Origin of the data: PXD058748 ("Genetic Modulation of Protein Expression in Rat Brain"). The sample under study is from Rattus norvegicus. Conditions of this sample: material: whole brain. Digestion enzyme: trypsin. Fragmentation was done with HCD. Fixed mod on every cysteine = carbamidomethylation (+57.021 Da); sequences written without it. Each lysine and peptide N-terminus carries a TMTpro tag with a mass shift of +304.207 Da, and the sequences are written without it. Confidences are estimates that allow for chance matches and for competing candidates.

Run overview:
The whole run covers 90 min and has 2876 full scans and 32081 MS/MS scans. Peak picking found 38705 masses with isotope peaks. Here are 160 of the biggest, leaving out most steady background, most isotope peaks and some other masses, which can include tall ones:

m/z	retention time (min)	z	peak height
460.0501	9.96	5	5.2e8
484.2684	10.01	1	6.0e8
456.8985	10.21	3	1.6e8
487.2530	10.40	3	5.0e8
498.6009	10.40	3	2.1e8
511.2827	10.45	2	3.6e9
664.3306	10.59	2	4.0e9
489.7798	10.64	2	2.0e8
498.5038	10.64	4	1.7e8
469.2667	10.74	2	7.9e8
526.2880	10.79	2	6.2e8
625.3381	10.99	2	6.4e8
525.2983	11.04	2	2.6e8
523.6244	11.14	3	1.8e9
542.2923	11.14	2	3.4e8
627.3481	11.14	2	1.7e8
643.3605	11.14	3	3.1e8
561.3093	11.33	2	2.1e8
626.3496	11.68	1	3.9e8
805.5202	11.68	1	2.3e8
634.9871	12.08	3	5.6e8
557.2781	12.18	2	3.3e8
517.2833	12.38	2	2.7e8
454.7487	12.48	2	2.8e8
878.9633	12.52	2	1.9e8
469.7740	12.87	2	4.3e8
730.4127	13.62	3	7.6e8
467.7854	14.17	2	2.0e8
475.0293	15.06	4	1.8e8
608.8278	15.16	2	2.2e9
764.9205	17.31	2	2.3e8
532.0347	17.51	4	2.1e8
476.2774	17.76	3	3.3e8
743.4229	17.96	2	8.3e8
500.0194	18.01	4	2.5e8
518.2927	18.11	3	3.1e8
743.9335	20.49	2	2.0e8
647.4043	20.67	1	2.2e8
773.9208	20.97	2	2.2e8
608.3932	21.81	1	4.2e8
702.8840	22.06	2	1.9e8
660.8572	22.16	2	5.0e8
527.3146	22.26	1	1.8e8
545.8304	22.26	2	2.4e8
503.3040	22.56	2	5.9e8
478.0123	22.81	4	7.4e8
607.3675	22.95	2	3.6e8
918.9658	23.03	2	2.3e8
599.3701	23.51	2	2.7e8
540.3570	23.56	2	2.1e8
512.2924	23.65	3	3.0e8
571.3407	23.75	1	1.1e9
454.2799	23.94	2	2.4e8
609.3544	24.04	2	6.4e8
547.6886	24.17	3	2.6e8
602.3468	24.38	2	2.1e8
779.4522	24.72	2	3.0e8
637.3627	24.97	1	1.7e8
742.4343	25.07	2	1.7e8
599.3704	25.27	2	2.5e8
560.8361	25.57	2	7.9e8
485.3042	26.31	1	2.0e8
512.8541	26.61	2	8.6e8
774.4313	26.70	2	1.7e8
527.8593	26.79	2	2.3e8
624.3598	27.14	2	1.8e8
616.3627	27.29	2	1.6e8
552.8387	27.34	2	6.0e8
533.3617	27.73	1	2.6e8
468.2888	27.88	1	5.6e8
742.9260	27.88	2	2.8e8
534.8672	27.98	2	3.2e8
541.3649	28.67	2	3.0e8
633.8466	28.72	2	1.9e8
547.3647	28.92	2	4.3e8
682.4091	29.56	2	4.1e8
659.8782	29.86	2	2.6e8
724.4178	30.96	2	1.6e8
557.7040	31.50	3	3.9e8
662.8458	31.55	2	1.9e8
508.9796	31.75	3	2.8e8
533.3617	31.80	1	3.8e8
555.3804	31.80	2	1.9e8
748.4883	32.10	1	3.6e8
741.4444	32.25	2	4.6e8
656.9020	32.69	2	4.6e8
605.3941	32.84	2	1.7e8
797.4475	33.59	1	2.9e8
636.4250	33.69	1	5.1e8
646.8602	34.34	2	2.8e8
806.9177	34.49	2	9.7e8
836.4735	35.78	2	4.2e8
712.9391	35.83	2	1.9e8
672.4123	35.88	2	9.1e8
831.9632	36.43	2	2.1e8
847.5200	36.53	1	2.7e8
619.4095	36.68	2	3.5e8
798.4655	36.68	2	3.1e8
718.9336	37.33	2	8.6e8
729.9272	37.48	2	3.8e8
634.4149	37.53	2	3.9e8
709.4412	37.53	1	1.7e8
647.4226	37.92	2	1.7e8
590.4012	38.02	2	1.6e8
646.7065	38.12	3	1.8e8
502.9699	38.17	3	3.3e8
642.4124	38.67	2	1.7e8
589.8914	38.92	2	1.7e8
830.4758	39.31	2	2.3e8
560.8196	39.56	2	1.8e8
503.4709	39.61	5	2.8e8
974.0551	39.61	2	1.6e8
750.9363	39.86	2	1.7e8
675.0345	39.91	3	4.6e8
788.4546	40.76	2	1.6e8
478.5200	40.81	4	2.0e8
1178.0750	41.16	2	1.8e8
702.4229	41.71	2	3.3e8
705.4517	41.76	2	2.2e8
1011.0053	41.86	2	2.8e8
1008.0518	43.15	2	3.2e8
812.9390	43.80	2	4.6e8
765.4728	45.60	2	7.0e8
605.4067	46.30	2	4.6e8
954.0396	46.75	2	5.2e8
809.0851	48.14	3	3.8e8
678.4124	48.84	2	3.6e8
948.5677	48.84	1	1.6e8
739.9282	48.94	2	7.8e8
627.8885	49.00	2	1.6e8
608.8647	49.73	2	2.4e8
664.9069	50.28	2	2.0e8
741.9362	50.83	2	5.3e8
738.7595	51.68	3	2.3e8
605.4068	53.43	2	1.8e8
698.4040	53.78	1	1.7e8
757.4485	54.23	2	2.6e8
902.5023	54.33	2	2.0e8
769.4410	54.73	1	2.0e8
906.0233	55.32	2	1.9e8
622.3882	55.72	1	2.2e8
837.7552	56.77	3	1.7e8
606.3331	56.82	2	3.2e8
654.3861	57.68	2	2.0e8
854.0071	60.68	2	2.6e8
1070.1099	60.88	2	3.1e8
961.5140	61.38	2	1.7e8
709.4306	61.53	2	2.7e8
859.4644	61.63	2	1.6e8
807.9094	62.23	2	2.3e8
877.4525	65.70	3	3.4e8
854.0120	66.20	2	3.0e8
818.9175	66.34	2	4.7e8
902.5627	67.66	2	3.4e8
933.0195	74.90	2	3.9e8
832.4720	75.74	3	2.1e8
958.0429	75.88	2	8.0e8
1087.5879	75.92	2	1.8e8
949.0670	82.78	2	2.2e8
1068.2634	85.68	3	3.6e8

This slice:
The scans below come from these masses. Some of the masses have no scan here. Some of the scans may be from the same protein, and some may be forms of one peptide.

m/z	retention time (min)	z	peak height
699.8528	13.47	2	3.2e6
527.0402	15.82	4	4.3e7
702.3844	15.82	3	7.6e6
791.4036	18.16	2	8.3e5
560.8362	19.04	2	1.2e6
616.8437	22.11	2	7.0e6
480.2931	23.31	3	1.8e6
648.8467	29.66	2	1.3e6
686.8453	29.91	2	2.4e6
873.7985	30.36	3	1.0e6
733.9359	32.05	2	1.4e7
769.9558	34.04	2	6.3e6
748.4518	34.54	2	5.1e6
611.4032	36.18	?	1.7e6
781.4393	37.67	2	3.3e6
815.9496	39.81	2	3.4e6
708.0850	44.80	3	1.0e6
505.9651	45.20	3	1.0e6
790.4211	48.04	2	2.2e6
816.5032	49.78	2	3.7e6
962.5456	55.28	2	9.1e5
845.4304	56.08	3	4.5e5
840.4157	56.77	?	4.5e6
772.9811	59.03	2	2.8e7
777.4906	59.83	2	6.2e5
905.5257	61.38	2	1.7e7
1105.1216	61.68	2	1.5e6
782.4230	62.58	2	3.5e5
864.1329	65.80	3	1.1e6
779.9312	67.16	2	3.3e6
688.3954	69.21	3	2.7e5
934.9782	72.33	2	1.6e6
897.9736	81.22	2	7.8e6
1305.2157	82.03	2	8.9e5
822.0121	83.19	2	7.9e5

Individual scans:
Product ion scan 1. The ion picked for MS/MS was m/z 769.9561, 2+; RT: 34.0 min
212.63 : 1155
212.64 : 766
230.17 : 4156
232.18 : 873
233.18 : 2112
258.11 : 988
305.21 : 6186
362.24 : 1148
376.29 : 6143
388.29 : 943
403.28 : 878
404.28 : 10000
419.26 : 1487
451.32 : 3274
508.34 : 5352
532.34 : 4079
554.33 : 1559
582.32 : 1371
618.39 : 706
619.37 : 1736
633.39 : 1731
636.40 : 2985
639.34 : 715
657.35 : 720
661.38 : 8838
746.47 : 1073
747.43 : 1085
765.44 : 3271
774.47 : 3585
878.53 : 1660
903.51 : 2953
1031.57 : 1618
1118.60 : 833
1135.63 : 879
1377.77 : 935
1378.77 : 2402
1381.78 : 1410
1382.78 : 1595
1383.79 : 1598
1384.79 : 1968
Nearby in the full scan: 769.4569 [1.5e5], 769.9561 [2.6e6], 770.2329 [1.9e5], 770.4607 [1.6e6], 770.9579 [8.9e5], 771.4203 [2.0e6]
Rank 1: VQEIEQGK (prob. 0.99)
Protein: Spectrin repeat containing nuclear envelope protein 1 (Syne1, A0ABK0LEP2)
Ions assigned:
y1+: 451.32
y2+: 508.34
y3+: 636.40
y4+: 765.44
y5+: 878.53
y7+: 1135.63
b1+: 404.28
b2+: 532.34
b3+: 661.38
b4+: 774.47
b5+: 903.51
b6+: 1031.57
y3-H2O+: 618.39
y3-NH3+: 619.37
y4-H2O+: 747.43
y7-NH3+: 1118.60
a1+: 376.29
a3+: 633.39
a4+: 746.47
internal QE: 258.11
whole tag: 305.21

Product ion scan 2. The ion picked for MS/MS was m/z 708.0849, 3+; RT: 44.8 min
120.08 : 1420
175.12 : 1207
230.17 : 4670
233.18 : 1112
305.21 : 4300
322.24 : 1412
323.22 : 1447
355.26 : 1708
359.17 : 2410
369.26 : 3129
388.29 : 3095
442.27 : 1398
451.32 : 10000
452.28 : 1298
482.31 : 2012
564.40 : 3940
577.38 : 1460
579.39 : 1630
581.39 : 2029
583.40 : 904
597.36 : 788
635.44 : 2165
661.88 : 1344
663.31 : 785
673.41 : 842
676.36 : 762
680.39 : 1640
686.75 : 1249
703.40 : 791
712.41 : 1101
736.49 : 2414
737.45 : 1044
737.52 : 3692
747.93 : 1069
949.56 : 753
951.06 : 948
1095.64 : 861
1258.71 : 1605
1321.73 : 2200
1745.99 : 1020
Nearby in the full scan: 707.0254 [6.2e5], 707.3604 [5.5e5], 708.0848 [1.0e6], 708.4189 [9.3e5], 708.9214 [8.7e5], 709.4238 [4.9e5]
Rank 1: KPEM(+15.99)FETAIK (prob. 0.99)
Protein: General transcription factor II-I (Gtf2i, Q5U2Y1)
Ions assigned:
y1+: 451.32
y2+: 564.40
y3+: 635.44
y4+: 736.49
b1+: 737.52
b1++: 369.26
b3++: 482.31
y7-CH4SO+: 1095.64
y9-CH4SO+: 1321.73
precursor-CH4SO+++: 686.75
imm F: 120.08
whole tag: 305.21

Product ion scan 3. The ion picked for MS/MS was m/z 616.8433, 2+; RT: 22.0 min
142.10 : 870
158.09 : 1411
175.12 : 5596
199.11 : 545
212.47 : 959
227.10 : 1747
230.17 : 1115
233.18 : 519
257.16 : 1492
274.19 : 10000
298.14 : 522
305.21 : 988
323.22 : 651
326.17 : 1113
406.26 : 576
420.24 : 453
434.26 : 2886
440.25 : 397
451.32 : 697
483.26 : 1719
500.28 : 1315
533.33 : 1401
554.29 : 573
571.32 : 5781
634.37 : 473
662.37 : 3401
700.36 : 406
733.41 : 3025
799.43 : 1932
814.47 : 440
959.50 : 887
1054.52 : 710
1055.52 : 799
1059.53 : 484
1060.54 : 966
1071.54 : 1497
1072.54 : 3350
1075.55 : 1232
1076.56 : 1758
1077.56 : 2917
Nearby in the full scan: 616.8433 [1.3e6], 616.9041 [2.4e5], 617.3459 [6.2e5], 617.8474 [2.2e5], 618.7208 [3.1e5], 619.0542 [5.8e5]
Rank 1: EVEAPEVR (prob. 0.99)
Protein: Trafficking protein particle complex subunit 14 (Trappc14, A0A0G2KAX2)
Ions assigned:
y1+: 175.12
y2+: 274.19
y4+: 500.28
y5+: 571.32
y6+: 700.36
y7+: 799.43
b1+: 434.26
b2+: 533.33
b3+: 662.37
b4+: 733.41
b6+: 959.50
y1-NH3+: 158.09
y2-NH3+: 257.16
y4-NH3+: 483.26
y5-NH3+: 554.29
a1+: 406.26
a3+: 634.37
internal PE-CO: 199.11
internal PE: 227.10
internal EAP: 298.14
internal PEV: 326.17
whole tag: 305.21

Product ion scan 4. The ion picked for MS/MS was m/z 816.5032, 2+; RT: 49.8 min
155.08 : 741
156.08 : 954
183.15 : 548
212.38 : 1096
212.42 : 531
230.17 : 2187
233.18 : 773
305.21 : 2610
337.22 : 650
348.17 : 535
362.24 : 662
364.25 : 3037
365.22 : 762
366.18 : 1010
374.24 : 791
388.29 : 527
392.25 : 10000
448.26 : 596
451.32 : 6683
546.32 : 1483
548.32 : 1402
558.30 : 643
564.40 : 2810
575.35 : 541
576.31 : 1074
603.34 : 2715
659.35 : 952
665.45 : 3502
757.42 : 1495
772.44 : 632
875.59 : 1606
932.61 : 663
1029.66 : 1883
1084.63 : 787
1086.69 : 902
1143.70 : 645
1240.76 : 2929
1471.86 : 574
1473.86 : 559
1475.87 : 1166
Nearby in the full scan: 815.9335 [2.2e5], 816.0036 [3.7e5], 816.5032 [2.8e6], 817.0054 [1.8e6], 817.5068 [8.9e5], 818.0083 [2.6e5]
Rank 1: SPGGPGPLTLK (prob. 0.99)
Protein: Zyxin (Zyx, D4A7U1)
Ions assigned:
y1+: 451.32
y2+: 564.40
y3+: 665.45
y5+: 875.59
y6+: 932.61
y7+: 1029.66
y8+: 1086.69
y9+: 1143.70
y10+: 1240.76
b1+: 392.25
b3+: 546.32
b4+: 603.34
b6+: 757.42
a1+: 364.25
a4+: 575.35
internal PG: 155.08
internal PGPL: 365.22
internal PGGPG: 366.18
whole tag: 305.21

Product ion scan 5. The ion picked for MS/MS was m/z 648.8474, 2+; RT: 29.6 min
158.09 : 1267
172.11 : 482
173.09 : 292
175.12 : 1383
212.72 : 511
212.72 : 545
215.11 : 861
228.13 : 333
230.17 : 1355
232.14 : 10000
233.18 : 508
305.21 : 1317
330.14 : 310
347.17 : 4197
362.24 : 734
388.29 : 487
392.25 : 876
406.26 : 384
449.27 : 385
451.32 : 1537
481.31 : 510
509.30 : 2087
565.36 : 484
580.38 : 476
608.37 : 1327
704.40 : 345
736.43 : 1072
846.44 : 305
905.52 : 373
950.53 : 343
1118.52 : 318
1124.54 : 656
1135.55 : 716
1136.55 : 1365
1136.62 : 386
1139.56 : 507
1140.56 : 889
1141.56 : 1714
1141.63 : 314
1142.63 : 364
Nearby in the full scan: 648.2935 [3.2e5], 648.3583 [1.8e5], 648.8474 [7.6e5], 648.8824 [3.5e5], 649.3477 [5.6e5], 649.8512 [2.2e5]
Rank 1: GFVQVDDGR (prob. 0.99)
Protein: Arginine--tRNA ligase, cytoplasmic (Rars1, P40329)
Ions assigned:
y1+: 175.12
y2+: 232.14
y3+: 347.17
b1+: 362.24
b2+: 509.30
b3+: 608.37
b4+: 736.43
b6+: 950.53
y1-NH3+: 158.09
y2-NH3+: 215.11
y3-NH3+: 330.14
a2+: 481.31
a3+: 580.38
internal VQ: 228.13
whole tag: 305.21

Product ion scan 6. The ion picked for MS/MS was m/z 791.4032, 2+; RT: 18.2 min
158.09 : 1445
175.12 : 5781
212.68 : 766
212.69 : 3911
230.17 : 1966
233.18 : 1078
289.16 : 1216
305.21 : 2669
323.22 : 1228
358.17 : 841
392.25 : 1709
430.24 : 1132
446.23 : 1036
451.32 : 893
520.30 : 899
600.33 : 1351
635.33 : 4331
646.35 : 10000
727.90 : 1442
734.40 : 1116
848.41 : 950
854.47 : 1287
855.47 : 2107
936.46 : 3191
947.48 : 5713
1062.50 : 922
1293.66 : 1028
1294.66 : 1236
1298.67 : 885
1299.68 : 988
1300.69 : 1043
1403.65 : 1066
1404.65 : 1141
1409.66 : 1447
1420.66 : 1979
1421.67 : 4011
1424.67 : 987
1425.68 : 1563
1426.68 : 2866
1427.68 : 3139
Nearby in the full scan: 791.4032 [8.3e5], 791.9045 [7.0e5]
Rank 1: SQDVSDVTAAER (prob. 0.99)
Protein: Transcription initiation factor TFIID subunit 11 (Taf11, Q5U1X0)
Ions assigned:
y1+: 175.12
y4+: 446.23
y6+: 646.35
y8+: 848.41
y9+: 947.48
y10+: 1062.50
b1+: 392.25
b2+: 520.30
b3+: 635.33
b4+: 734.40
b6+: 936.46
y1-NH3+: 158.09
y3-NH3+: 358.17
whole tag: 305.21

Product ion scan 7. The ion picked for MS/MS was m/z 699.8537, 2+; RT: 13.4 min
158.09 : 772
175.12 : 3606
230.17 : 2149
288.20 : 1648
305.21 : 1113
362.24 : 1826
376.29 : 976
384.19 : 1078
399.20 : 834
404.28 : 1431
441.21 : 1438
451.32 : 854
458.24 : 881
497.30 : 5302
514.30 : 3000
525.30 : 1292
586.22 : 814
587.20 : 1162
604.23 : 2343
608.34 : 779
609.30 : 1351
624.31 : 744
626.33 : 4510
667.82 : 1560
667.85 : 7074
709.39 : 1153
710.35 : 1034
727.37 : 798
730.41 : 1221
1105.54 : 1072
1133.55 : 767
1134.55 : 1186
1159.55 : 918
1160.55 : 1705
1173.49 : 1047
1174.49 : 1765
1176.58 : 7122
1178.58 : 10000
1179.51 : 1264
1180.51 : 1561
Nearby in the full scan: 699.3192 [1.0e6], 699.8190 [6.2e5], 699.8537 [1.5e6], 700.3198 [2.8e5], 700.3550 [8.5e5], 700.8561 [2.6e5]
Rank 1: GYM(+15.99)TPAGPER (prob. 0.99)
Protein: Protein bassoon (Bsn, O88778)
Ions assigned:
y1+: 175.12
y4+: 458.24
y6+: 626.33
y7+: 727.37
b1+: 362.24
b2+: 525.30
y1-NH3+: 158.09
y3-NH3+: 384.19
y4-NH3+: 441.21
y6-NH3+: 609.30
y7-NH3+: 710.35
b3-CH4SO+: 608.34
b4-CH4SO+: 709.39
a2+: 497.30
precursor-CH4SO++: 667.85
whole tag: 305.21

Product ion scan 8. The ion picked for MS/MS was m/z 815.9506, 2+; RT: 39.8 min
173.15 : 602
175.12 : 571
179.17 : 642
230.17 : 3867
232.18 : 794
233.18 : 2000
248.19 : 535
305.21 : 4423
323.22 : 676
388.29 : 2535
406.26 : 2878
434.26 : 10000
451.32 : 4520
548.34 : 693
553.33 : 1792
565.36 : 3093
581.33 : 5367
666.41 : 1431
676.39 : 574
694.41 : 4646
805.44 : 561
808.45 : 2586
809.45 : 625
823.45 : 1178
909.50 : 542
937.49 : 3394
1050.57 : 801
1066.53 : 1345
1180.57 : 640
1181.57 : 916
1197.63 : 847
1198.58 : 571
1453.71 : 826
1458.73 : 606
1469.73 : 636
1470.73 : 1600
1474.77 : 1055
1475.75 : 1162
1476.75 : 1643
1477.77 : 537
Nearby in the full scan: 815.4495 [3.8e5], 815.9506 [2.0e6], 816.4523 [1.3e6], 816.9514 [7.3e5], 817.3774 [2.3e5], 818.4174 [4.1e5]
Rank 1: EFLNEENK (prob. 0.99)
Protein: Formin-like 2 (Fmnl2, A0ABK0LBX3)
Ions assigned:
y1+: 451.32
y2+: 565.36
y4+: 823.45
y6+: 1050.57
b1+: 434.26
b2+: 581.33
b3+: 694.41
b4+: 808.45
b5+: 937.49
b7+: 1180.57
y2-NH3+: 548.34
y4-H2O+: 805.44
b3-H2O+: 676.39
a1+: 406.26
a2+: 553.33
a3+: 666.41
a5+: 909.50
whole tag: 305.21
b7+ M+1: 1181.57

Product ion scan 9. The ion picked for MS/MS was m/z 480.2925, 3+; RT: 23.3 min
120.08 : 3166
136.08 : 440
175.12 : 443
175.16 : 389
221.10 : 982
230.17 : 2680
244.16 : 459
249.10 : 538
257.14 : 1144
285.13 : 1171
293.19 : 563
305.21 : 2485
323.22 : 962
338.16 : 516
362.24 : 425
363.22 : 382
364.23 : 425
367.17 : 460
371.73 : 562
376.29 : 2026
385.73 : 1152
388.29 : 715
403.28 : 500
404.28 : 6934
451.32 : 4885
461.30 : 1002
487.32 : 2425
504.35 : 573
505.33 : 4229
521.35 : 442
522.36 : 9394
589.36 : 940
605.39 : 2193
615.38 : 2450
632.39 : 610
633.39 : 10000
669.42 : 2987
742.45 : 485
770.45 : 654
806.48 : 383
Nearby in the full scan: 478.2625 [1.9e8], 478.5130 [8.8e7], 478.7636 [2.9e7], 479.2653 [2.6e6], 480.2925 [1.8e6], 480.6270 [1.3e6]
Rank 1: VTQHFAK (prob. 0.99)
Protein: Protein bassoon (Bsn, O88778)
Ions assigned:
y1+: 451.32
y2+: 522.36
y3+: 669.42
y4+: 806.48
b1+: 404.28
b2+: 505.33
b3+: 633.39
b4+: 770.45
b4++: 385.73
y2-H2O+: 504.35
b2-H2O+: 487.32
b3-H2O+: 615.38
a1+: 376.29
a3+: 605.39
a4+: 742.45
internal HF-CO: 257.14
internal HF: 285.13
internal TQH: 367.17
imm F: 120.08
whole tag: 305.21

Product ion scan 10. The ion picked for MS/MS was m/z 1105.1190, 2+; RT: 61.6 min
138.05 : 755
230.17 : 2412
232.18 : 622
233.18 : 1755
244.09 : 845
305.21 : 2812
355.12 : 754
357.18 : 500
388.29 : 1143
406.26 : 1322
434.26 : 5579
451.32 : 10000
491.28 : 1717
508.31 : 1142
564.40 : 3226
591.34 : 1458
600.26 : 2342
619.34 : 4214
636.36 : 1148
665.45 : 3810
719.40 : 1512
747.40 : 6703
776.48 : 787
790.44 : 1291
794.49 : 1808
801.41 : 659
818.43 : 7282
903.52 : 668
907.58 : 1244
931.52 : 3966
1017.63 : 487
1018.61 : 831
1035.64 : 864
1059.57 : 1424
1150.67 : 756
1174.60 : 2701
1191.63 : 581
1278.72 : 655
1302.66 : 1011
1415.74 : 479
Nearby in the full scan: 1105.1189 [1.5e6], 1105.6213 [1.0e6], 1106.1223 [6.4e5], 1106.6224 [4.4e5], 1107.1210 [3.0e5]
Rank 1: EGQQAIQDQLETLK (prob. 0.99)
Protein: Spectrin repeat containing nuclear envelope protein 1 (Syne1, A0ABK0LEP2)
Ions assigned:
y1+: 451.32
y2+: 564.40
y3+: 665.45
y4+: 794.49
y5+: 907.58
y6+: 1035.64
y7+: 1150.67
y8+: 1278.72
b1+: 434.26
b2+: 491.28
b3+: 619.34
b4+: 747.40
b5+: 818.43
b6+: 931.52
b7+: 1059.57
b8+: 1174.60
b9+: 1302.66
b10+: 1415.74
y4-H2O+: 776.48
y6-H2O+: 1017.63
y6-NH3+: 1018.61
b5-NH3+: 801.41
a1+: 406.26
a3+: 591.34
a4+: 719.40
a5+: 790.44
a6+: 903.52
internal QD: 244.09
internal IQD: 357.18
whole tag: 305.21

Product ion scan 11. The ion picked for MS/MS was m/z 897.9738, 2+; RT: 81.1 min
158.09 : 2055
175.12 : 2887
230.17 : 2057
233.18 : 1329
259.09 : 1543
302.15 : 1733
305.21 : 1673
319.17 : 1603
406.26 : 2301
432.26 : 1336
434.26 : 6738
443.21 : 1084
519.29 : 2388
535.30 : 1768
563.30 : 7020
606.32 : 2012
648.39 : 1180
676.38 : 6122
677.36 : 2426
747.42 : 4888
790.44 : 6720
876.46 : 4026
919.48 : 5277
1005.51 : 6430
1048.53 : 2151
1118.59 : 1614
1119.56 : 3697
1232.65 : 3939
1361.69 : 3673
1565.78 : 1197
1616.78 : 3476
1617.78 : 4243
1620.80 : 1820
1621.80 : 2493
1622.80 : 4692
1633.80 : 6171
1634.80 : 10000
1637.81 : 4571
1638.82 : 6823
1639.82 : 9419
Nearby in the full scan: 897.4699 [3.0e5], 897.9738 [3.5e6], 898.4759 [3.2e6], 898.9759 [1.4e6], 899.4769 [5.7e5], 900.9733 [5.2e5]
Rank 1: EELAEELASSLSGR (prob. 0.99)
Protein: Myosin heavy chain 11 (Myh11, A0A8I5ZNN9)
Ions assigned:
y1+: 175.12
y3+: 319.17
y4+: 432.26
y5+: 519.29
y6+: 606.32
y7+: 677.36
y8+: 790.44
y9+: 919.48
y10+: 1048.53
y11+: 1119.56
y12+: 1232.65
y13+: 1361.69
b1+: 434.26
b2+: 563.30
b3+: 676.38
b4+: 747.42
b5+: 876.46
b6+: 1005.51
b7+: 1118.59
y1-NH3+: 158.09
y3-NH3+: 302.15
a1+: 406.26
a2+: 535.30
a3+: 648.39
internal EE: 259.09
internal ELAE: 443.21
whole tag: 305.21

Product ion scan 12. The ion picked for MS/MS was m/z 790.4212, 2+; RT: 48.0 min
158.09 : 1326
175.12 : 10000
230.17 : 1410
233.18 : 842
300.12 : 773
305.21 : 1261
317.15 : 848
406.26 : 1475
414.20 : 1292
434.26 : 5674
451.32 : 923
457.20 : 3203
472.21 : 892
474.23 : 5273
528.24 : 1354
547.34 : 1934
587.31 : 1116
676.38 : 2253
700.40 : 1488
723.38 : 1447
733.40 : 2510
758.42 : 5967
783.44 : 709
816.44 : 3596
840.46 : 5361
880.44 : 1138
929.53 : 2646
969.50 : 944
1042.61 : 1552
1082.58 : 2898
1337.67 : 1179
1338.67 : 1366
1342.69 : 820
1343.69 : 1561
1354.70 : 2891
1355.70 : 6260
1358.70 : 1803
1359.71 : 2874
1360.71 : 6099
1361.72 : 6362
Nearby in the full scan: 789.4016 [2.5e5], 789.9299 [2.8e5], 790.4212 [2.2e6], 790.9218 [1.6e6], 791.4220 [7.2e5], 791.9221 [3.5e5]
Rank 1: ELEGM(+15.99)LLPSDR (prob. 0.99)
Protein: Protein OS-9 (Os9, Q5RKH6)
Ions assigned:
y1+: 175.12
y4+: 474.23
y5+: 587.31
y6+: 700.40
b1+: 434.26
b2+: 547.34
b3+: 676.38
b4+: 733.40
b5+: 880.44
y1-NH3+: 158.09
y4-NH3+: 457.20
y7-CH4SO+: 783.44
y8-CH4SO+: 840.46
y9-CH4SO+: 969.50
y10-CH4SO+: 1082.58
b5-CH4SO+: 816.44
b6-CH4SO+: 929.53
b7-CH4SO+: 1042.61
a1+: 406.26
precursor-CH4SO++: 758.42
internal PSD: 300.12
whole tag: 305.21

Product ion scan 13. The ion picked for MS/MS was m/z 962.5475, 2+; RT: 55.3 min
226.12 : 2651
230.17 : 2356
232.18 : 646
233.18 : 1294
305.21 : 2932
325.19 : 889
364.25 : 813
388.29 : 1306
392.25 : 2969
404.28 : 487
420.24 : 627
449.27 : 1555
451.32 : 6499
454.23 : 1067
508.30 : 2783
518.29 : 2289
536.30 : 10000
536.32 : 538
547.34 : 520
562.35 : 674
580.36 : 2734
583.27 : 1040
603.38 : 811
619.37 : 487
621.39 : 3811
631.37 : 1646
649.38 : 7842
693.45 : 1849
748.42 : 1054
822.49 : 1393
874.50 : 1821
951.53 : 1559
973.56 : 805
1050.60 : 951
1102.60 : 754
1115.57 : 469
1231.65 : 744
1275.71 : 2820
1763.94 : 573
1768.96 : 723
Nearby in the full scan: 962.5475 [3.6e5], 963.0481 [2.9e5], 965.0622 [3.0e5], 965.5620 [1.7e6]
Rank 1: SGSLPQVEELEK (prob. 0.99)
Protein: protein-serine/threonine phosphatase (Ssh1, A0A8I6B0P9)
Ions assigned:
y1+: 451.32
y2+: 580.36
y3+: 693.45
y4+: 822.49
y5+: 951.53
y6+: 1050.60
y8+: 1275.71
b1+: 392.25
b2+: 449.27
b3+: 536.30
b4+: 649.38
b6+: 874.50
b7+: 973.56
b8+: 1102.60
b9+: 1231.65
y2-H2O+: 562.35
b3-H2O+: 518.29
b4-H2O+: 631.37
a1+: 364.25
a3+: 508.30
a4+: 621.39
internal PQ: 226.12
internal PQV: 325.19
internal PQVE: 454.23
internal PQVEE: 583.27
whole tag: 305.21

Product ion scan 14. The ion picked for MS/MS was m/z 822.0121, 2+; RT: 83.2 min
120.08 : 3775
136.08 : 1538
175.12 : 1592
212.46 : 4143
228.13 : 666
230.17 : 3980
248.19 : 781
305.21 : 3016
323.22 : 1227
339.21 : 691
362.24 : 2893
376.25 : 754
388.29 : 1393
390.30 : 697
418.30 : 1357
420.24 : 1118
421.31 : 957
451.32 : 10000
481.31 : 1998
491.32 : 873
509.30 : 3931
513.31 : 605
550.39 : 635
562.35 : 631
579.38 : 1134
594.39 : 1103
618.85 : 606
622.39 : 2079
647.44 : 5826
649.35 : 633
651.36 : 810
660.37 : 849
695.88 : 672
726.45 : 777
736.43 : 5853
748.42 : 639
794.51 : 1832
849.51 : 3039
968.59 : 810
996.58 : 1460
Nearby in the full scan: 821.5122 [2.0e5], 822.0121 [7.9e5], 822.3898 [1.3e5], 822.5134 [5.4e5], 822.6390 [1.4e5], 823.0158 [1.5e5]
Rank 1: GFINIFPVK (prob. 0.99)
Protein: Mast/stem cell growth factor receptor (Kit, Q63116)
Ions assigned:
y1+: 451.32
y2+: 550.39
y3+: 647.44
y4+: 794.51
b1+: 362.24
b2+: 509.30
b3+: 622.39
b4+: 736.43
b5+: 849.51
b6+: 996.58
a2+: 481.31
a3+: 594.39
a6+: 968.59
internal IN: 228.13
imm F: 120.08
whole tag: 305.21

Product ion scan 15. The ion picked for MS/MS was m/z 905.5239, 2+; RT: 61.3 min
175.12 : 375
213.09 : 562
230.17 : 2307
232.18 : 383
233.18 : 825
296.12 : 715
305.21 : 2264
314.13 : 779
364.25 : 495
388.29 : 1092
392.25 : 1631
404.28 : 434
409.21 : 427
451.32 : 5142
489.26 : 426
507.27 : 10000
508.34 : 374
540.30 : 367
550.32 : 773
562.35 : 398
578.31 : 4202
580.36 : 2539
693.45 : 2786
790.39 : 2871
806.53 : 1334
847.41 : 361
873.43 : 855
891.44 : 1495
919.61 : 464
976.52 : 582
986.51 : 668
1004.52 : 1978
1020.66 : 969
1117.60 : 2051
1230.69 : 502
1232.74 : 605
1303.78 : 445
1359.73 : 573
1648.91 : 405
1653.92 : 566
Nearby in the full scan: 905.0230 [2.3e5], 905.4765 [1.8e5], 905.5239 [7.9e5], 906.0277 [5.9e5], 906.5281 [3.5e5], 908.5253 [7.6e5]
Rank 1: SDAPDTLLLEK (prob. 0.99)
Protein: Geranylgeranyl transferase type-2 subunit beta (Rabggtb, Q08603)
Ions assigned:
y1+: 451.32
y2+: 580.36
y3+: 693.45
y4+: 806.53
y5+: 919.61
y6+: 1020.66
y8+: 1232.74
y9+: 1303.78
b1+: 392.25
b2+: 507.27
b3+: 578.31
b5+: 790.39
b6+: 891.44
b7+: 1004.52
b8+: 1117.60
b9+: 1230.69
b10+: 1359.73
y2-H2O+: 562.35
b2-H2O+: 489.26
b6-H2O+: 873.43
b7-H2O+: 986.51
a1+: 364.25
a3+: 550.32
a7+: 976.52
internal PD: 213.09
internal PDT-H2O: 296.12
internal PDT: 314.13
internal PDTLL: 540.30
whole tag: 305.21

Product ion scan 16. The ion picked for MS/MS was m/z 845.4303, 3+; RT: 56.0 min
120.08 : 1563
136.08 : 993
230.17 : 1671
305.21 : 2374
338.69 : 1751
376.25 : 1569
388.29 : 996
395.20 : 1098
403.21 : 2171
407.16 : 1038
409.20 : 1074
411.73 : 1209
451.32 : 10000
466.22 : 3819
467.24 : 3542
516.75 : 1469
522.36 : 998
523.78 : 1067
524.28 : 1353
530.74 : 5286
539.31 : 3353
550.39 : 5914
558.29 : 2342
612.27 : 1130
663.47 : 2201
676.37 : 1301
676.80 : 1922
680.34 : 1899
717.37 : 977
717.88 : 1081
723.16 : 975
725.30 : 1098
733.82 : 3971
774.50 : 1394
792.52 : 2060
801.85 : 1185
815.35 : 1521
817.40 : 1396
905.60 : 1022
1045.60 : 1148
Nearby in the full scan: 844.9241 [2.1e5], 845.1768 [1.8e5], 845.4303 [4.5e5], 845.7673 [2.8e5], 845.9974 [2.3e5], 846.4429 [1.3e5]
Rank 1: TNCHNEYENYIEIVK (prob. 0.99)
Protein: Polynucleotide 5'-hydroxyl-kinase NOL9 (Nol9, A0A8I5YBW7)
Ions assigned:
y1+: 451.32
y2+: 550.39
y3+: 663.47
y4+: 792.52
y5+: 905.60
b3+: 680.34
b4+: 817.40
b4++: 409.20
b5++: 466.22
b6++: 530.74
b7++: 612.27
b8++: 676.80
b9++: 733.82
b10++: 815.35
y4-H2O+: 774.50
b9-NH3++: 725.30
internal NEY: 407.16
imm Y: 136.08
whole tag: 305.21

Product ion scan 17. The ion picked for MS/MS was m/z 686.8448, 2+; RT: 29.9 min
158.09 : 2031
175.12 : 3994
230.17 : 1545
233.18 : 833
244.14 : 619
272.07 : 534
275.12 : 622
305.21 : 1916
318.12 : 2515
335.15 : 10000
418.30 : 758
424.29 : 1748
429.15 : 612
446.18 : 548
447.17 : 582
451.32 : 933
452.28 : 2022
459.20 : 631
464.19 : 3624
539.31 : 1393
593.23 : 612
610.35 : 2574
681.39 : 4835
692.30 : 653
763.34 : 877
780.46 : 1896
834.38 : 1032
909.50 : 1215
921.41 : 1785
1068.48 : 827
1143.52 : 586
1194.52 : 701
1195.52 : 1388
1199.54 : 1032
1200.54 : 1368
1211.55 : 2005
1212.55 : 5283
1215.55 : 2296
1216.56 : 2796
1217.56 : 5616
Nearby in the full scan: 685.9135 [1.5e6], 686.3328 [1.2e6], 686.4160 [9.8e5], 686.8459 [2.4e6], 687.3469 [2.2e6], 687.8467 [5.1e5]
Rank 1: FSAAVEECR (prob. 0.99)
Protein: Spectrin repeat containing nuclear envelope protein 1 (Syne1, A0ABK0LEP2)
Ions assigned:
y1+: 175.12
y2+: 335.15
y3+: 464.19
y4+: 593.23
y5+: 692.30
y6+: 763.34
y7+: 834.38
y8+: 921.41
b1+: 452.28
b2+: 539.31
b3+: 610.35
b4+: 681.39
b5+: 780.46
b6+: 909.50
y1-NH3+: 158.09
y2-NH3+: 318.12
y3-H2O+: 446.18
y3-NH3+: 447.17
a1+: 424.29
whole tag: 305.21

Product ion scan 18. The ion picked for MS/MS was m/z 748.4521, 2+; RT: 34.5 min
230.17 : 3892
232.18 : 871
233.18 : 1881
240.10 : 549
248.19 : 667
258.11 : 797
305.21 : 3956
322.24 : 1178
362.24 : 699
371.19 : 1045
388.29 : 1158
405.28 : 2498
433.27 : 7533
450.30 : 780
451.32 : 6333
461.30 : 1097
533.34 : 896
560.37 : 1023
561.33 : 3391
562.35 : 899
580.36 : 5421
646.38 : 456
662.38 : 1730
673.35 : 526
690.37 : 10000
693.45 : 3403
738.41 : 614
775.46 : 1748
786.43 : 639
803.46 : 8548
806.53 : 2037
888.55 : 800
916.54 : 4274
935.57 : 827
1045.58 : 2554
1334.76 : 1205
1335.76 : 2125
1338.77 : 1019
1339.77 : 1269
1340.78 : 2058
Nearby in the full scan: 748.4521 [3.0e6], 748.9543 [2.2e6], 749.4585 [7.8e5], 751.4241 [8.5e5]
Rank 1: QQEILEK (prob. 0.30); or QQELLEK (prob. 0.30); or QQELIEK (prob. 0.30)
Protein: Tetratricopeptide repeat protein 17 (Ttc17, B5DEL3)
Ions assigned for the leading candidate:
y1+: 451.32
y2+: 580.36
y3+: 693.45
y4+: 806.53
y5+: 935.57
b1+: 433.27
b2+: 561.33
b3+: 690.37
b4+: 803.46
b5+: 916.54
b6+: 1045.58
y2-H2O+: 562.35
b3-NH3+: 673.35
b4-NH3+: 786.43
a1+: 405.28
a2+: 533.34
a3+: 662.38
a4+: 775.46
a5+: 888.55
internal QE-H2O: 240.10
internal QE: 258.11
internal QEI: 371.19
whole tag: 305.21

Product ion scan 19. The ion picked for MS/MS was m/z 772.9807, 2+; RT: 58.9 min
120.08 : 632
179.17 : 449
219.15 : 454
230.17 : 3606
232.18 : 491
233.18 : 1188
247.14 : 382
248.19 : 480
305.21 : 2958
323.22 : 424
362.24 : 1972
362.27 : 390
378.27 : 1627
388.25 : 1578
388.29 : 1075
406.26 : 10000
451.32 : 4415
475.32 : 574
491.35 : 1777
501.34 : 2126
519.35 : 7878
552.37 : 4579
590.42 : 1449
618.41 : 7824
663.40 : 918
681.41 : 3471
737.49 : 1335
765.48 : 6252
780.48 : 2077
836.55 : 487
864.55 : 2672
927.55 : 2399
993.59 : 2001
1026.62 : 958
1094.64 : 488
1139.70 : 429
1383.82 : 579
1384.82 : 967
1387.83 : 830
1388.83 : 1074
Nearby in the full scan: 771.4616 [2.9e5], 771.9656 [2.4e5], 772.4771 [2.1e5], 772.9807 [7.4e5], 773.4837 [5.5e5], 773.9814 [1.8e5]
Rank 1: TLVFVETK (prob. 0.60); or TIVFVETK (prob. 0.40)
Protein: RNA helicase (Ddx3x, D4ADE8)
Ions assigned for the leading candidate:
y1+: 451.32
y2+: 552.37
y3+: 681.41
y4+: 780.48
y5+: 927.55
y6+: 1026.62
y7+: 1139.70
b1+: 406.26
b2+: 519.35
b3+: 618.41
b4+: 765.48
b5+: 864.55
b6+: 993.59
b7+: 1094.64
y3-H2O+: 663.40
b2-H2O+: 501.34
a1+: 378.27
a2+: 491.35
a3+: 590.42
a4+: 737.49
a5+: 836.55
internal VF-CO: 219.15
internal VF: 247.14
imm F: 120.08
whole tag: 305.21

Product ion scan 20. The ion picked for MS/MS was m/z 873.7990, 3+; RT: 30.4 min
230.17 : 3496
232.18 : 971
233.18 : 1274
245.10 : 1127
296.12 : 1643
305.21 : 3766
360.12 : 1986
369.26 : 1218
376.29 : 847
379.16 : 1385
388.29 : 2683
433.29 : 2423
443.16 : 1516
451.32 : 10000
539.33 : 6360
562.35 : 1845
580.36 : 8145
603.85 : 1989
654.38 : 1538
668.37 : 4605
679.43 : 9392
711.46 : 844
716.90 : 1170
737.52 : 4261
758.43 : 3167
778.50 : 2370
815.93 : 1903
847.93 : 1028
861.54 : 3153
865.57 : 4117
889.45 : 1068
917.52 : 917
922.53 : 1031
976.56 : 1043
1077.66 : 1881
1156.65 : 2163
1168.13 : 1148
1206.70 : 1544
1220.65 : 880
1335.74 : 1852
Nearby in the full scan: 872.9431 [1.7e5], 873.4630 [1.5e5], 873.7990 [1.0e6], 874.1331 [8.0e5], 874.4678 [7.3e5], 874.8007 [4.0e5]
Rank 1: KQPDEEPM(+15.99)DM(+15.99)VVEK (prob. 0.99)
Protein: Protein O-GlcNAcase (Oga, Q8VIJ5)
Ions assigned:
y1+: 451.32
y2+: 580.36
y3+: 679.43
y4+: 778.50
b1+: 737.52
b1++: 369.26
b2+: 865.57
b2++: 433.29
b4+: 1077.66
b4++: 539.33
b5+: 1206.70
b5++: 603.85
b6+: 1335.74
b6++: 668.37
b7++: 716.90
b9++: 847.93
y2-H2O+: 562.35
y5-CH4SO+: 861.54
y6-CH4SO+: 976.56
y8-CH4SO+: 1220.65
internal PM(+15.99): 245.10
internal PM(+15.99)D: 360.12
whole tag: 305.21

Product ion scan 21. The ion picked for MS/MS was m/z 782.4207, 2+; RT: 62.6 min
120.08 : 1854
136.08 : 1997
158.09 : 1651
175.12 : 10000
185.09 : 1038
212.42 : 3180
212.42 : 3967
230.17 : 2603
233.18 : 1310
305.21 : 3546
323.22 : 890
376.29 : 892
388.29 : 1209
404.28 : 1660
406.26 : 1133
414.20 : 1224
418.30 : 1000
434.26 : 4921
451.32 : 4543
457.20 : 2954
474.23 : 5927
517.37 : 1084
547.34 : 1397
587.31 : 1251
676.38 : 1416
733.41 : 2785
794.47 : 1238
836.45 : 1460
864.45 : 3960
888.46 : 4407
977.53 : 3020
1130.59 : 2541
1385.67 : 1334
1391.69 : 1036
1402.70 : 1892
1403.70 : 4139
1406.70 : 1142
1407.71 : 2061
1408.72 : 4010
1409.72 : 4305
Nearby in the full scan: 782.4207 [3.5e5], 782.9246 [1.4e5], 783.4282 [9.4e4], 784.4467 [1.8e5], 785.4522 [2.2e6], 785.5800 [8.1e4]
Compared with scan 12, this peptide measures about 16.00 Da lighter. The peaks in common include scan 12's b1+, b2+, b3+, b4+, y1+, y4+ and y5+. Shifted by that mass: scan 12's b5+ to 864.45.
Rank 1: ELEGMLLPSDR (prob. 0.99)
Protein: Protein OS-9 (Os9, Q5RKH6)
Ions assigned:
y1+: 175.12
y4+: 474.23
y5+: 587.31
y8+: 888.46
y10+: 1130.59
b1+: 434.26
b2+: 547.34
b3+: 676.38
b4+: 733.41
b5+: 864.45
b6+: 977.53
y1-NH3+: 158.09
y4-NH3+: 457.20
a1+: 406.26
a5+: 836.45
internal PS: 185.09
whole tag: 305.21

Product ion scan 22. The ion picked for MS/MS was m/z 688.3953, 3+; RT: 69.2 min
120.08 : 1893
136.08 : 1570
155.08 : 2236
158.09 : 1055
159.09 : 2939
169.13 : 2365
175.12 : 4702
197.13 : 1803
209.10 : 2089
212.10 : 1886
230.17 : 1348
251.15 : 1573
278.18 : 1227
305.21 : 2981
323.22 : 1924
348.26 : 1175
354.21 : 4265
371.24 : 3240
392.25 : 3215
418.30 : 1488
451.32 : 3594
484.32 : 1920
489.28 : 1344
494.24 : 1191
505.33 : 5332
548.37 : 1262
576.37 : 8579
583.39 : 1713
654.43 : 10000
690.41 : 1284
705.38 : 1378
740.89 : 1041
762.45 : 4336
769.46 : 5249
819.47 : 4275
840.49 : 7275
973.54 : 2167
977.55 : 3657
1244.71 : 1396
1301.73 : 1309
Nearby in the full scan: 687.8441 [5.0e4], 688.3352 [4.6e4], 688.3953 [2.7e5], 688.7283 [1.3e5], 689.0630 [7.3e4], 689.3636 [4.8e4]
Rank 1: SLAWGPGLHADAVLPVR (prob. 0.99)
Protein: Protein O-glucosyltransferase 3 (Poglut3, Q566E5)
Ions assigned:
y1+: 175.12
y3+: 371.24
y4+: 484.32
y5+: 583.39
y6+: 654.43
y7+: 769.46
y8+: 840.49
y9+: 977.55
y9++: 489.28
y12+: 1244.71
y13+: 1301.73
b1+: 392.25
b2+: 505.33
b3+: 576.37
b4+: 762.45
b5+: 819.47
b7+: 973.54
b11++: 705.38
b12++: 740.89
y1-NH3+: 158.09
y3-NH3+: 354.21
a3+: 548.37
internal GP: 155.08
internal PV-CO: 169.13
internal PV: 197.13
internal HA: 209.10
internal GPG: 212.10
internal LH: 251.15
imm W: 159.09
whole tag: 305.21

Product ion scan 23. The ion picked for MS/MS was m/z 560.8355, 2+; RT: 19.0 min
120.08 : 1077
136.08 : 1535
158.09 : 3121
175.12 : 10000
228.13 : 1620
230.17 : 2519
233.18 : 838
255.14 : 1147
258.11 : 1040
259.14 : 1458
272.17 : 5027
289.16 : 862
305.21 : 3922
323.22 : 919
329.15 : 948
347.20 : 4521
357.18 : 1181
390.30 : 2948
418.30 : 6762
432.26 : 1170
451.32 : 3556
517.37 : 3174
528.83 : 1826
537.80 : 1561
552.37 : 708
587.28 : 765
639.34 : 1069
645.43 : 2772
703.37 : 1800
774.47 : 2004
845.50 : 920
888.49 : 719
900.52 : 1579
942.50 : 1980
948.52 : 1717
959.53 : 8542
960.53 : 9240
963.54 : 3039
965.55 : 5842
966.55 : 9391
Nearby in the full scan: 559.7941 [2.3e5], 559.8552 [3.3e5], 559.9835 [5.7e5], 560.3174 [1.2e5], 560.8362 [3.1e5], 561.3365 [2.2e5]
Rank 1: LLNEATR (prob. 0.60); or none of these (prob. 0.40)
Protein: Unconventional myosin-X (Myo10, D3ZJP6), if the peptide is right
Ions assigned:
y1+: 175.12
y3+: 347.20
y6+: 703.37
b1+: 418.30
b3+: 645.43
b4+: 774.47
b5+: 845.50
y1-NH3+: 158.09
y2-NH3+: 259.14
a1+: 390.30
internal LNE: 357.18
whole tag: 305.21

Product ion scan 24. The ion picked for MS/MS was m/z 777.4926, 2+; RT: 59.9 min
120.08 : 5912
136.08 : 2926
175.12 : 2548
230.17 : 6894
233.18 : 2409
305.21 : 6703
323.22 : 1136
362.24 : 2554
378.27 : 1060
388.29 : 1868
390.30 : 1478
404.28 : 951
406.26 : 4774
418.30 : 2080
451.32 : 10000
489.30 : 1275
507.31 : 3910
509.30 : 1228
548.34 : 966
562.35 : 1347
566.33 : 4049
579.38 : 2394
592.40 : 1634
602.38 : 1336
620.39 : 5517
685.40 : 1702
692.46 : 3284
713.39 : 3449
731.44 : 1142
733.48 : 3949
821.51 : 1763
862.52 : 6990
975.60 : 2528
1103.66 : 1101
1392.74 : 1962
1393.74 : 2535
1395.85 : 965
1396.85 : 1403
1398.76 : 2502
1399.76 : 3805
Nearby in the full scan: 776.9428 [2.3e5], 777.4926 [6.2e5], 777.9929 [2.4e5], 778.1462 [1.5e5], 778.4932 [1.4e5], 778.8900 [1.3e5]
Rank 1: TTLLELQK (prob. 0.99)
Protein: Ubiquitin carboxyl-terminal hydrolase 34 (Usp34, A0A8I5ZVK3)
Ions assigned:
y1+: 451.32
y2+: 579.38
y3+: 692.46
y4+: 821.51
b1+: 406.26
b2+: 507.31
b3+: 620.39
b4+: 733.48
b5+: 862.52
b6+: 975.60
b7+: 1103.66
y2-NH3+: 562.35
b2-H2O+: 489.30
b3-H2O+: 602.38
a1+: 378.27
a3+: 592.40
whole tag: 305.21

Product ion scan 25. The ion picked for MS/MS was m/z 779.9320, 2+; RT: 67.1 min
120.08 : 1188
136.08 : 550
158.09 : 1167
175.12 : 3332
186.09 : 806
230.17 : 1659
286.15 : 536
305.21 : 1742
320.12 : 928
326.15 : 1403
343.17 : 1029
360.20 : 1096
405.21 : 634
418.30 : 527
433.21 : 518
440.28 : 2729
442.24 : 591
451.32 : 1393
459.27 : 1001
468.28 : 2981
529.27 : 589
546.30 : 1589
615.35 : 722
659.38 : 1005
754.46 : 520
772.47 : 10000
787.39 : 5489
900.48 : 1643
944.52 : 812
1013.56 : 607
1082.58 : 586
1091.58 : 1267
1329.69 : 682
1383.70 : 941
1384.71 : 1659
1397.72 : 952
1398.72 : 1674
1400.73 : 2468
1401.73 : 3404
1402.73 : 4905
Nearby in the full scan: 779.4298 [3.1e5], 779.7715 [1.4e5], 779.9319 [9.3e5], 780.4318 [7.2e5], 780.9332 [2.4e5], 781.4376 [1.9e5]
Rank 1: YFGDIISVGQR (prob. 0.99)
Protein: Isochorismatase domain-containing protein 1 (Isoc1, Q6I7R3)
Ions assigned:
y1+: 175.12
y3+: 360.20
y4+: 459.27
y5+: 546.30
y6+: 659.38
y7+: 772.47
y9+: 944.52
y10+: 1091.58
b1+: 468.28
b2+: 615.35
b4+: 787.39
b5+: 900.48
b6+: 1013.56
y1-NH3+: 158.09
y2-NH3+: 286.15
y3-NH3+: 343.17
y4-NH3+: 442.24
y5-NH3+: 529.27
y7-H2O+: 754.46
b7-H2O+: 1082.58
a1+: 440.28
internal GQ: 186.09
internal FGD: 320.12
internal FGDI: 433.21
imm F: 120.08
imm Y: 136.08
whole tag: 305.21

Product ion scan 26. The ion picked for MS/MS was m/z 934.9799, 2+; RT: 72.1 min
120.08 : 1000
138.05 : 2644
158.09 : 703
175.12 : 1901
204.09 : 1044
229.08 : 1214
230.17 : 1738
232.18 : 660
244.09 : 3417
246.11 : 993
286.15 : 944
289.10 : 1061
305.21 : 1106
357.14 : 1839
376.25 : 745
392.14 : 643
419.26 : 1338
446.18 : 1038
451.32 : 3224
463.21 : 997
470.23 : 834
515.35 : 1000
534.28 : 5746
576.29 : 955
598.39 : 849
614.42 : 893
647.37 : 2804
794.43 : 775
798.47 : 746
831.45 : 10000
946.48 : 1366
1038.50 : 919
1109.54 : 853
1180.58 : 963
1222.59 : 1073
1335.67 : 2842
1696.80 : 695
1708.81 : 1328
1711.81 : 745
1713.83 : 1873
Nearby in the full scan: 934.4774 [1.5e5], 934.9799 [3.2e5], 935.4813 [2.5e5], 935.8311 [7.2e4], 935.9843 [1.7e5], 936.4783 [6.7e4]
Rank 1: NDIFEDAAILCQR (prob. 0.99)
Protein: Exocyst complex component 5 (Exoc5, P97878)
Ions assigned:
y1+: 175.12
y3+: 463.21
y4+: 576.29
y7+: 831.45
y8+: 946.48
y10+: 1222.59
y11+: 1335.67
b1+: 419.26
b2+: 534.28
b3+: 647.37
b4+: 794.43
b6+: 1038.50
b7+: 1109.54
b8+: 1180.58
y1-NH3+: 158.09
y2-NH3+: 286.15
y3-NH3+: 446.18
internal CQ: 289.10
internal FED: 392.14
imm F: 120.08
whole tag: 305.21

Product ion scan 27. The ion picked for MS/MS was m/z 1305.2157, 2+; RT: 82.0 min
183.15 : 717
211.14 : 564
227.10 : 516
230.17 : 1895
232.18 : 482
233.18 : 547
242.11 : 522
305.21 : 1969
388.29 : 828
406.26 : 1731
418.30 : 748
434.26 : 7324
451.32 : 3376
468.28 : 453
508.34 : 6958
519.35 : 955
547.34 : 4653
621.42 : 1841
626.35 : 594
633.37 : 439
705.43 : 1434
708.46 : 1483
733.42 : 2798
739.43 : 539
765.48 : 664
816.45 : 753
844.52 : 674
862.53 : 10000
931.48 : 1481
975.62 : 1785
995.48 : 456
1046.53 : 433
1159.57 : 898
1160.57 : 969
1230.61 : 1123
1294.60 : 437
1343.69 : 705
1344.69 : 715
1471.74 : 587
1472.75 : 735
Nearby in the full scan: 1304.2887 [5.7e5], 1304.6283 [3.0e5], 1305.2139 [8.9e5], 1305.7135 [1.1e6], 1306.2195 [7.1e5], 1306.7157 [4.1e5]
Rank 1: ELWM(+15.99)DNNALQVLPGSIGK (prob. 0.99)
Protein: Leucine-rich repeat-containing protein 7 (Lrrc7, P70587)
Ions assigned:
y1+: 451.32
y2+: 508.34
y3+: 621.42
y4+: 708.46
y5+: 765.48
y6+: 862.53
y7+: 975.62
b1+: 434.26
b2+: 547.34
b3+: 733.42
b5+: 995.48
b8+: 1294.60
y6-H2O+: 844.52
b4-CH4SO+: 816.45
b5-CH4SO+: 931.48
b7-CH4SO+: 1159.57
b8-CH4SO+: 1230.61
b9-CH4SO+: 1343.69
b10-CH4SO+: 1471.74
a1+: 406.26
a2+: 519.35
a3+: 705.43
internal LP-CO: 183.15
internal LP: 211.14
internal PGS: 242.11
whole tag: 305.21
b7-CH4SO+ M+1: 1160.57
b9-CH4SO+ M+1: 1344.69
b10-CH4SO+ M+1: 1472.75

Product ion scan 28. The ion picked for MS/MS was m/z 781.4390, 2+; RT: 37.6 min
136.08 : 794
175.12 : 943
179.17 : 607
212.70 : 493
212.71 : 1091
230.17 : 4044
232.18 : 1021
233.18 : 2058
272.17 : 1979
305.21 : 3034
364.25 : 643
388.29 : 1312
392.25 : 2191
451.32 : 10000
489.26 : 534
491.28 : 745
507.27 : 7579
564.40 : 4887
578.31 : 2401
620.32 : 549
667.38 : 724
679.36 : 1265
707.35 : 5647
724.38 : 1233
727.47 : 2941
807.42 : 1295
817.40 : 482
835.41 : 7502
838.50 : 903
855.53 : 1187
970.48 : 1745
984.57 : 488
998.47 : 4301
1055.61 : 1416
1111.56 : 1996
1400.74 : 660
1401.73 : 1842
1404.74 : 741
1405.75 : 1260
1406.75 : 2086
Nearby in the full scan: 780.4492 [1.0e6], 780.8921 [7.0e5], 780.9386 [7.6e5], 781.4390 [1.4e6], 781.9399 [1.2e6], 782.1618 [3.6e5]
Rank 1: SDAEQYLK (prob. 0.99)
Protein: Exocyst complex component 5 (Exoc5, P97878)
Ions assigned:
y1+: 451.32
y2+: 564.40
y3+: 727.47
y4+: 855.53
y5+: 984.57
y6+: 1055.61
b1+: 392.25
b2+: 507.27
b3+: 578.31
b4+: 707.35
b5+: 835.41
b6+: 998.47
b7+: 1111.56
y4-NH3+: 838.50
b2-H2O+: 489.26
b5-H2O+: 817.40
a1+: 364.25
a4+: 679.36
a5+: 807.42
a6+: 970.48
imm Y: 136.08
whole tag: 305.21

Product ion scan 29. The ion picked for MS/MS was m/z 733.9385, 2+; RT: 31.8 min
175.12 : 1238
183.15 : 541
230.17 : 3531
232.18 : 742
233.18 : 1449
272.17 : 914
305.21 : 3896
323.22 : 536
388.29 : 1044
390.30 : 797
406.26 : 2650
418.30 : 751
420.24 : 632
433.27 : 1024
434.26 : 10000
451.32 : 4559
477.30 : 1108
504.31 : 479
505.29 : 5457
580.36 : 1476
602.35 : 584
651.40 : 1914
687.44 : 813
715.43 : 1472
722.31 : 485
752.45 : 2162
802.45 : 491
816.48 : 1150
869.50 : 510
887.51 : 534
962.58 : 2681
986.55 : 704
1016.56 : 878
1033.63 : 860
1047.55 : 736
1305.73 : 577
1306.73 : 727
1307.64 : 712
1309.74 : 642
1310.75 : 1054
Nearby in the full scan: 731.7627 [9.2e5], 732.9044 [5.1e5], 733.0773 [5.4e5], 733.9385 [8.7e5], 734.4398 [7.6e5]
Rank 1: EAPLTAEK (prob. 0.99)
Protein: Zinc finger FYVE domain-containing protein 26 (Zfyve26, D4A8G9)
Ions assigned:
y1+: 451.32
y2+: 580.36
y3+: 651.40
y4+: 752.45
y5++: 433.27
y6+: 962.58
y7+: 1033.63
b1+: 434.26
b2+: 505.29
b3+: 602.35
b4+: 715.43
b5+: 816.48
b6+: 887.51
b7+: 1016.56
b6-H2O+: 869.50
a1+: 406.26
a2+: 477.30
a4+: 687.44
whole tag: 305.21

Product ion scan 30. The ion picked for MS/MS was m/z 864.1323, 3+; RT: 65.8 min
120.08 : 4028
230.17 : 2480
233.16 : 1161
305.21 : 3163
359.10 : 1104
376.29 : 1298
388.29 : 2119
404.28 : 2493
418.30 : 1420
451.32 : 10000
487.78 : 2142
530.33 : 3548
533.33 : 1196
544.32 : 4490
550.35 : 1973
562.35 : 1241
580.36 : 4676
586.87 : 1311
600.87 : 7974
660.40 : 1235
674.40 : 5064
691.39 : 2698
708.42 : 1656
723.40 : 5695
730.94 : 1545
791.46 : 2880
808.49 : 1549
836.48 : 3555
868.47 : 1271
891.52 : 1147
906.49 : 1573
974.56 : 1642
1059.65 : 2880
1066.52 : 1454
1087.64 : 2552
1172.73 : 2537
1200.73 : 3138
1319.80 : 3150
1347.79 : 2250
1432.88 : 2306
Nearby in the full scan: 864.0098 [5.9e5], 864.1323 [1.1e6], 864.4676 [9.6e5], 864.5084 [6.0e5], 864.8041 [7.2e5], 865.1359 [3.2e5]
Rank 1: IRPESSILFLCDM(+15.99)QEK (prob. 0.99)
Protein: Isochorismatase domain containing 2A (Isoc2a, A0A8I6GL72)
Ions assigned:
y1+: 451.32
y2+: 580.36
y3+: 708.42
b1+: 418.30
b6+: 974.56
b6++: 487.78
b7+: 1087.64
b7++: 544.32
b8+: 1200.73
b8++: 600.87
b9+: 1347.79
b9++: 674.40
b10++: 730.94
b12++: 868.47
y2-H2O+: 562.35
y3-NH3+: 691.39
y4-CH4SO+: 791.46
y5-CH4SO+: 906.49
y6-CH4SO+: 1066.52
a7+: 1059.65
a8+: 1172.73
a9+: 1319.80
imm F: 120.08
whole tag: 305.21

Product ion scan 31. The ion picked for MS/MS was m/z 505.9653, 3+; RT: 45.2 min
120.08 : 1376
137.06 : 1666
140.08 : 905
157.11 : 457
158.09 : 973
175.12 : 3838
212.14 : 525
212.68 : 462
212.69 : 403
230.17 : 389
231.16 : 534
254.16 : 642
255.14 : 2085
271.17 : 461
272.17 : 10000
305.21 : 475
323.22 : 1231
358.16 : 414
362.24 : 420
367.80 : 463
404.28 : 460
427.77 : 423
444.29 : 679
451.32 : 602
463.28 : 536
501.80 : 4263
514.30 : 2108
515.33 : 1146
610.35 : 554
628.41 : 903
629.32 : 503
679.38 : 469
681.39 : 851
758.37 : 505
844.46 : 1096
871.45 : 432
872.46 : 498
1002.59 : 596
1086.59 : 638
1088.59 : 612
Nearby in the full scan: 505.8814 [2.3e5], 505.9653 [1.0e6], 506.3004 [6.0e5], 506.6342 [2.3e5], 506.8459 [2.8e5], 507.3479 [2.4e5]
Rank 1: RAIIEDLEPR (prob. 0.99)
Protein: Protein Hook homolog 3 (Hook3, A0A8I5ZWS4)
Ions assigned:
y1+: 175.12
y2+: 272.17
y4+: 514.30
y5+: 629.32
y6+: 758.37
y7+: 871.45
b1++: 231.16
b3++: 323.22
b5++: 444.29
b6+: 1002.59
b6++: 501.80
y1-H2O+: 157.11
y1-NH3+: 158.09
y2-H2O+: 254.16
y2-NH3+: 255.14
b2-NH3+: 515.33
b3-NH3+: 628.41
internal IED: 358.16
whole tag: 305.21

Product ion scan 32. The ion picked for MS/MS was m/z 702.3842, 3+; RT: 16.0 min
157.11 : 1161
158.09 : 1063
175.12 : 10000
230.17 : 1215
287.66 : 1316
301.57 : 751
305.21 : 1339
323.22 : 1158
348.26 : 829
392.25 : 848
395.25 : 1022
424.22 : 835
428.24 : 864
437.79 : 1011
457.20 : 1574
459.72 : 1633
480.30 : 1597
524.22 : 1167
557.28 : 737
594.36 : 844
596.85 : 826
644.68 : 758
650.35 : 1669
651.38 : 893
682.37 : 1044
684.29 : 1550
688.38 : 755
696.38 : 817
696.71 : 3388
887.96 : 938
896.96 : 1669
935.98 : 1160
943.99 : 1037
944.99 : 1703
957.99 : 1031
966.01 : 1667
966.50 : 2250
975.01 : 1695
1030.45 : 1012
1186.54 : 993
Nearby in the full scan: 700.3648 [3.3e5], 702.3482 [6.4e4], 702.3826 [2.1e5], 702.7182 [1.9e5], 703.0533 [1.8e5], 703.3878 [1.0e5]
Rank 1: RLSQIGVENTEENRR (prob. 0.99)
Protein: Fructose-bisphosphate aldolase C (Aldoc, P09117)
Ions assigned:
y1+: 175.12
y4++: 287.66
y7++: 459.72
b4++: 395.25
b6++: 480.30
b8++: 594.36
b9++: 651.38
y1-H2O+: 157.11
y1-NH3+: 158.09
y3-NH3+: 428.24
y4-NH3+: 557.28
y8-NH3+: 1030.45
y10-NH3+: 1186.54
precursor-H2O+++: 696.38
precursor-NH3+++: 696.71
whole tag: 305.21

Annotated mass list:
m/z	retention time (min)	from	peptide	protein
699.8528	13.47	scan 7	GYM(+15.99)TPAGPER	Bsn
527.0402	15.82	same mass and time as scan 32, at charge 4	RLSQIGVENTEENRR	Aldoc
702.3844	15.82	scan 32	RLSQIGVENTEENRR	Aldoc
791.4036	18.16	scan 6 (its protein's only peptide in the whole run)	SQDVSDVTAAER	Taf11 (rests on one peptide)
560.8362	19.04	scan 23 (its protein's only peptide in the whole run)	LLNEATR (uncertain)	Myo10, if the peptide is right (rests on one peptide)
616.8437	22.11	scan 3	EVEAPEVR	Trappc14
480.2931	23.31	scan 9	VTQHFAK	Bsn
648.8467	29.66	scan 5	GFVQVDDGR	Rars1
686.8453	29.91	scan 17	FSAAVEECR	Syne1
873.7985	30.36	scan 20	KQPDEEPM(+15.99)DM(+15.99)VVEK	Oga
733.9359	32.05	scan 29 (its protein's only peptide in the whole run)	EAPLTAEK	Zfyve26 (rests on one peptide)
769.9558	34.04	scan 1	VQEIEQGK	Syne1
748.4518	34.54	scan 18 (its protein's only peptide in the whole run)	QQEILEK (I or L uncertain)	Ttc17 (rests on one peptide)
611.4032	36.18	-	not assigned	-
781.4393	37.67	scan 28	SDAEQYLK	Exoc5
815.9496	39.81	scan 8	EFLNEENK	Fmnl2
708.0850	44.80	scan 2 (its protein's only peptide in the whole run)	KPEM(+15.99)FETAIK	Gtf2i (rests on one peptide)
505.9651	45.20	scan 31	RAIIEDLEPR	Hook3
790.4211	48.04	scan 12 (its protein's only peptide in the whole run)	ELEGM(+15.99)LLPSDR	Os9 (rests on one peptide)
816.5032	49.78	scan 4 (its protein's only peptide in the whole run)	SPGGPGPLTLK	Zyx (rests on one peptide)
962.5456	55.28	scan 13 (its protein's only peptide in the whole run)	SGSLPQVEELEK	Ssh1 (rests on one peptide)
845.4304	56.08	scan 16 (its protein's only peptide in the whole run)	TNCHNEYENYIEIVK	Nol9 (rests on one peptide)
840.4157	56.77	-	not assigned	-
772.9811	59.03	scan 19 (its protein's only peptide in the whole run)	TLVFVETK (I or L uncertain)	Ddx3x (rests on one peptide)
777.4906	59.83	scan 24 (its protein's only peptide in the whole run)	TTLLELQK	Usp34 (rests on one peptide)
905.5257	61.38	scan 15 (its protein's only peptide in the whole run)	SDAPDTLLLEK	Rabggtb (rests on one peptide)
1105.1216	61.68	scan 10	EGQQAIQDQLETLK	Syne1
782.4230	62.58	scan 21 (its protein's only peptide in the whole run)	ELEGMLLPSDR	Os9 (rests on one peptide)
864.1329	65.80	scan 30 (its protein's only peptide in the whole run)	IRPESSILFLCDM(+15.99)QEK	Isoc2a (rests on one peptide)
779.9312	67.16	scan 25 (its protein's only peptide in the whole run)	YFGDIISVGQR	Isoc1 (rests on one peptide)
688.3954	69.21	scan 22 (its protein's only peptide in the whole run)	SLAWGPGLHADAVLPVR	Poglut3 (rests on one peptide)
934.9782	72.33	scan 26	NDIFEDAAILCQR	Exoc5
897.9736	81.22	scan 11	EELAEELASSLSGR	Myh11
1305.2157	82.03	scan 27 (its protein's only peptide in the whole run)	ELWM(+15.99)DNNALQVLPGSIGK	Lrrc7 (rests on one peptide)
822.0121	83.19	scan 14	GFINIFPVK	Kit

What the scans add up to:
- Scans 1, 10 and 17: 3 peptides of Spectrin repeat containing nuclear envelope protein 1 (Syne1, A0ABK0LEP2). These scans cover residues 1021-1029, 2686-2699 and 5405-5412 of its 8820 residues.
- Scans 7 and 9: 2 peptides of Protein bassoon (Bsn, O88778). These scans cover residues 1338-1344 and 1392-1401 of its 3938 residues.
- Scans 26 and 28: 2 peptides of Exocyst complex component 5 (Exoc5, P97878). These scans cover residues 244-256 and 298-305 of its 708 residues.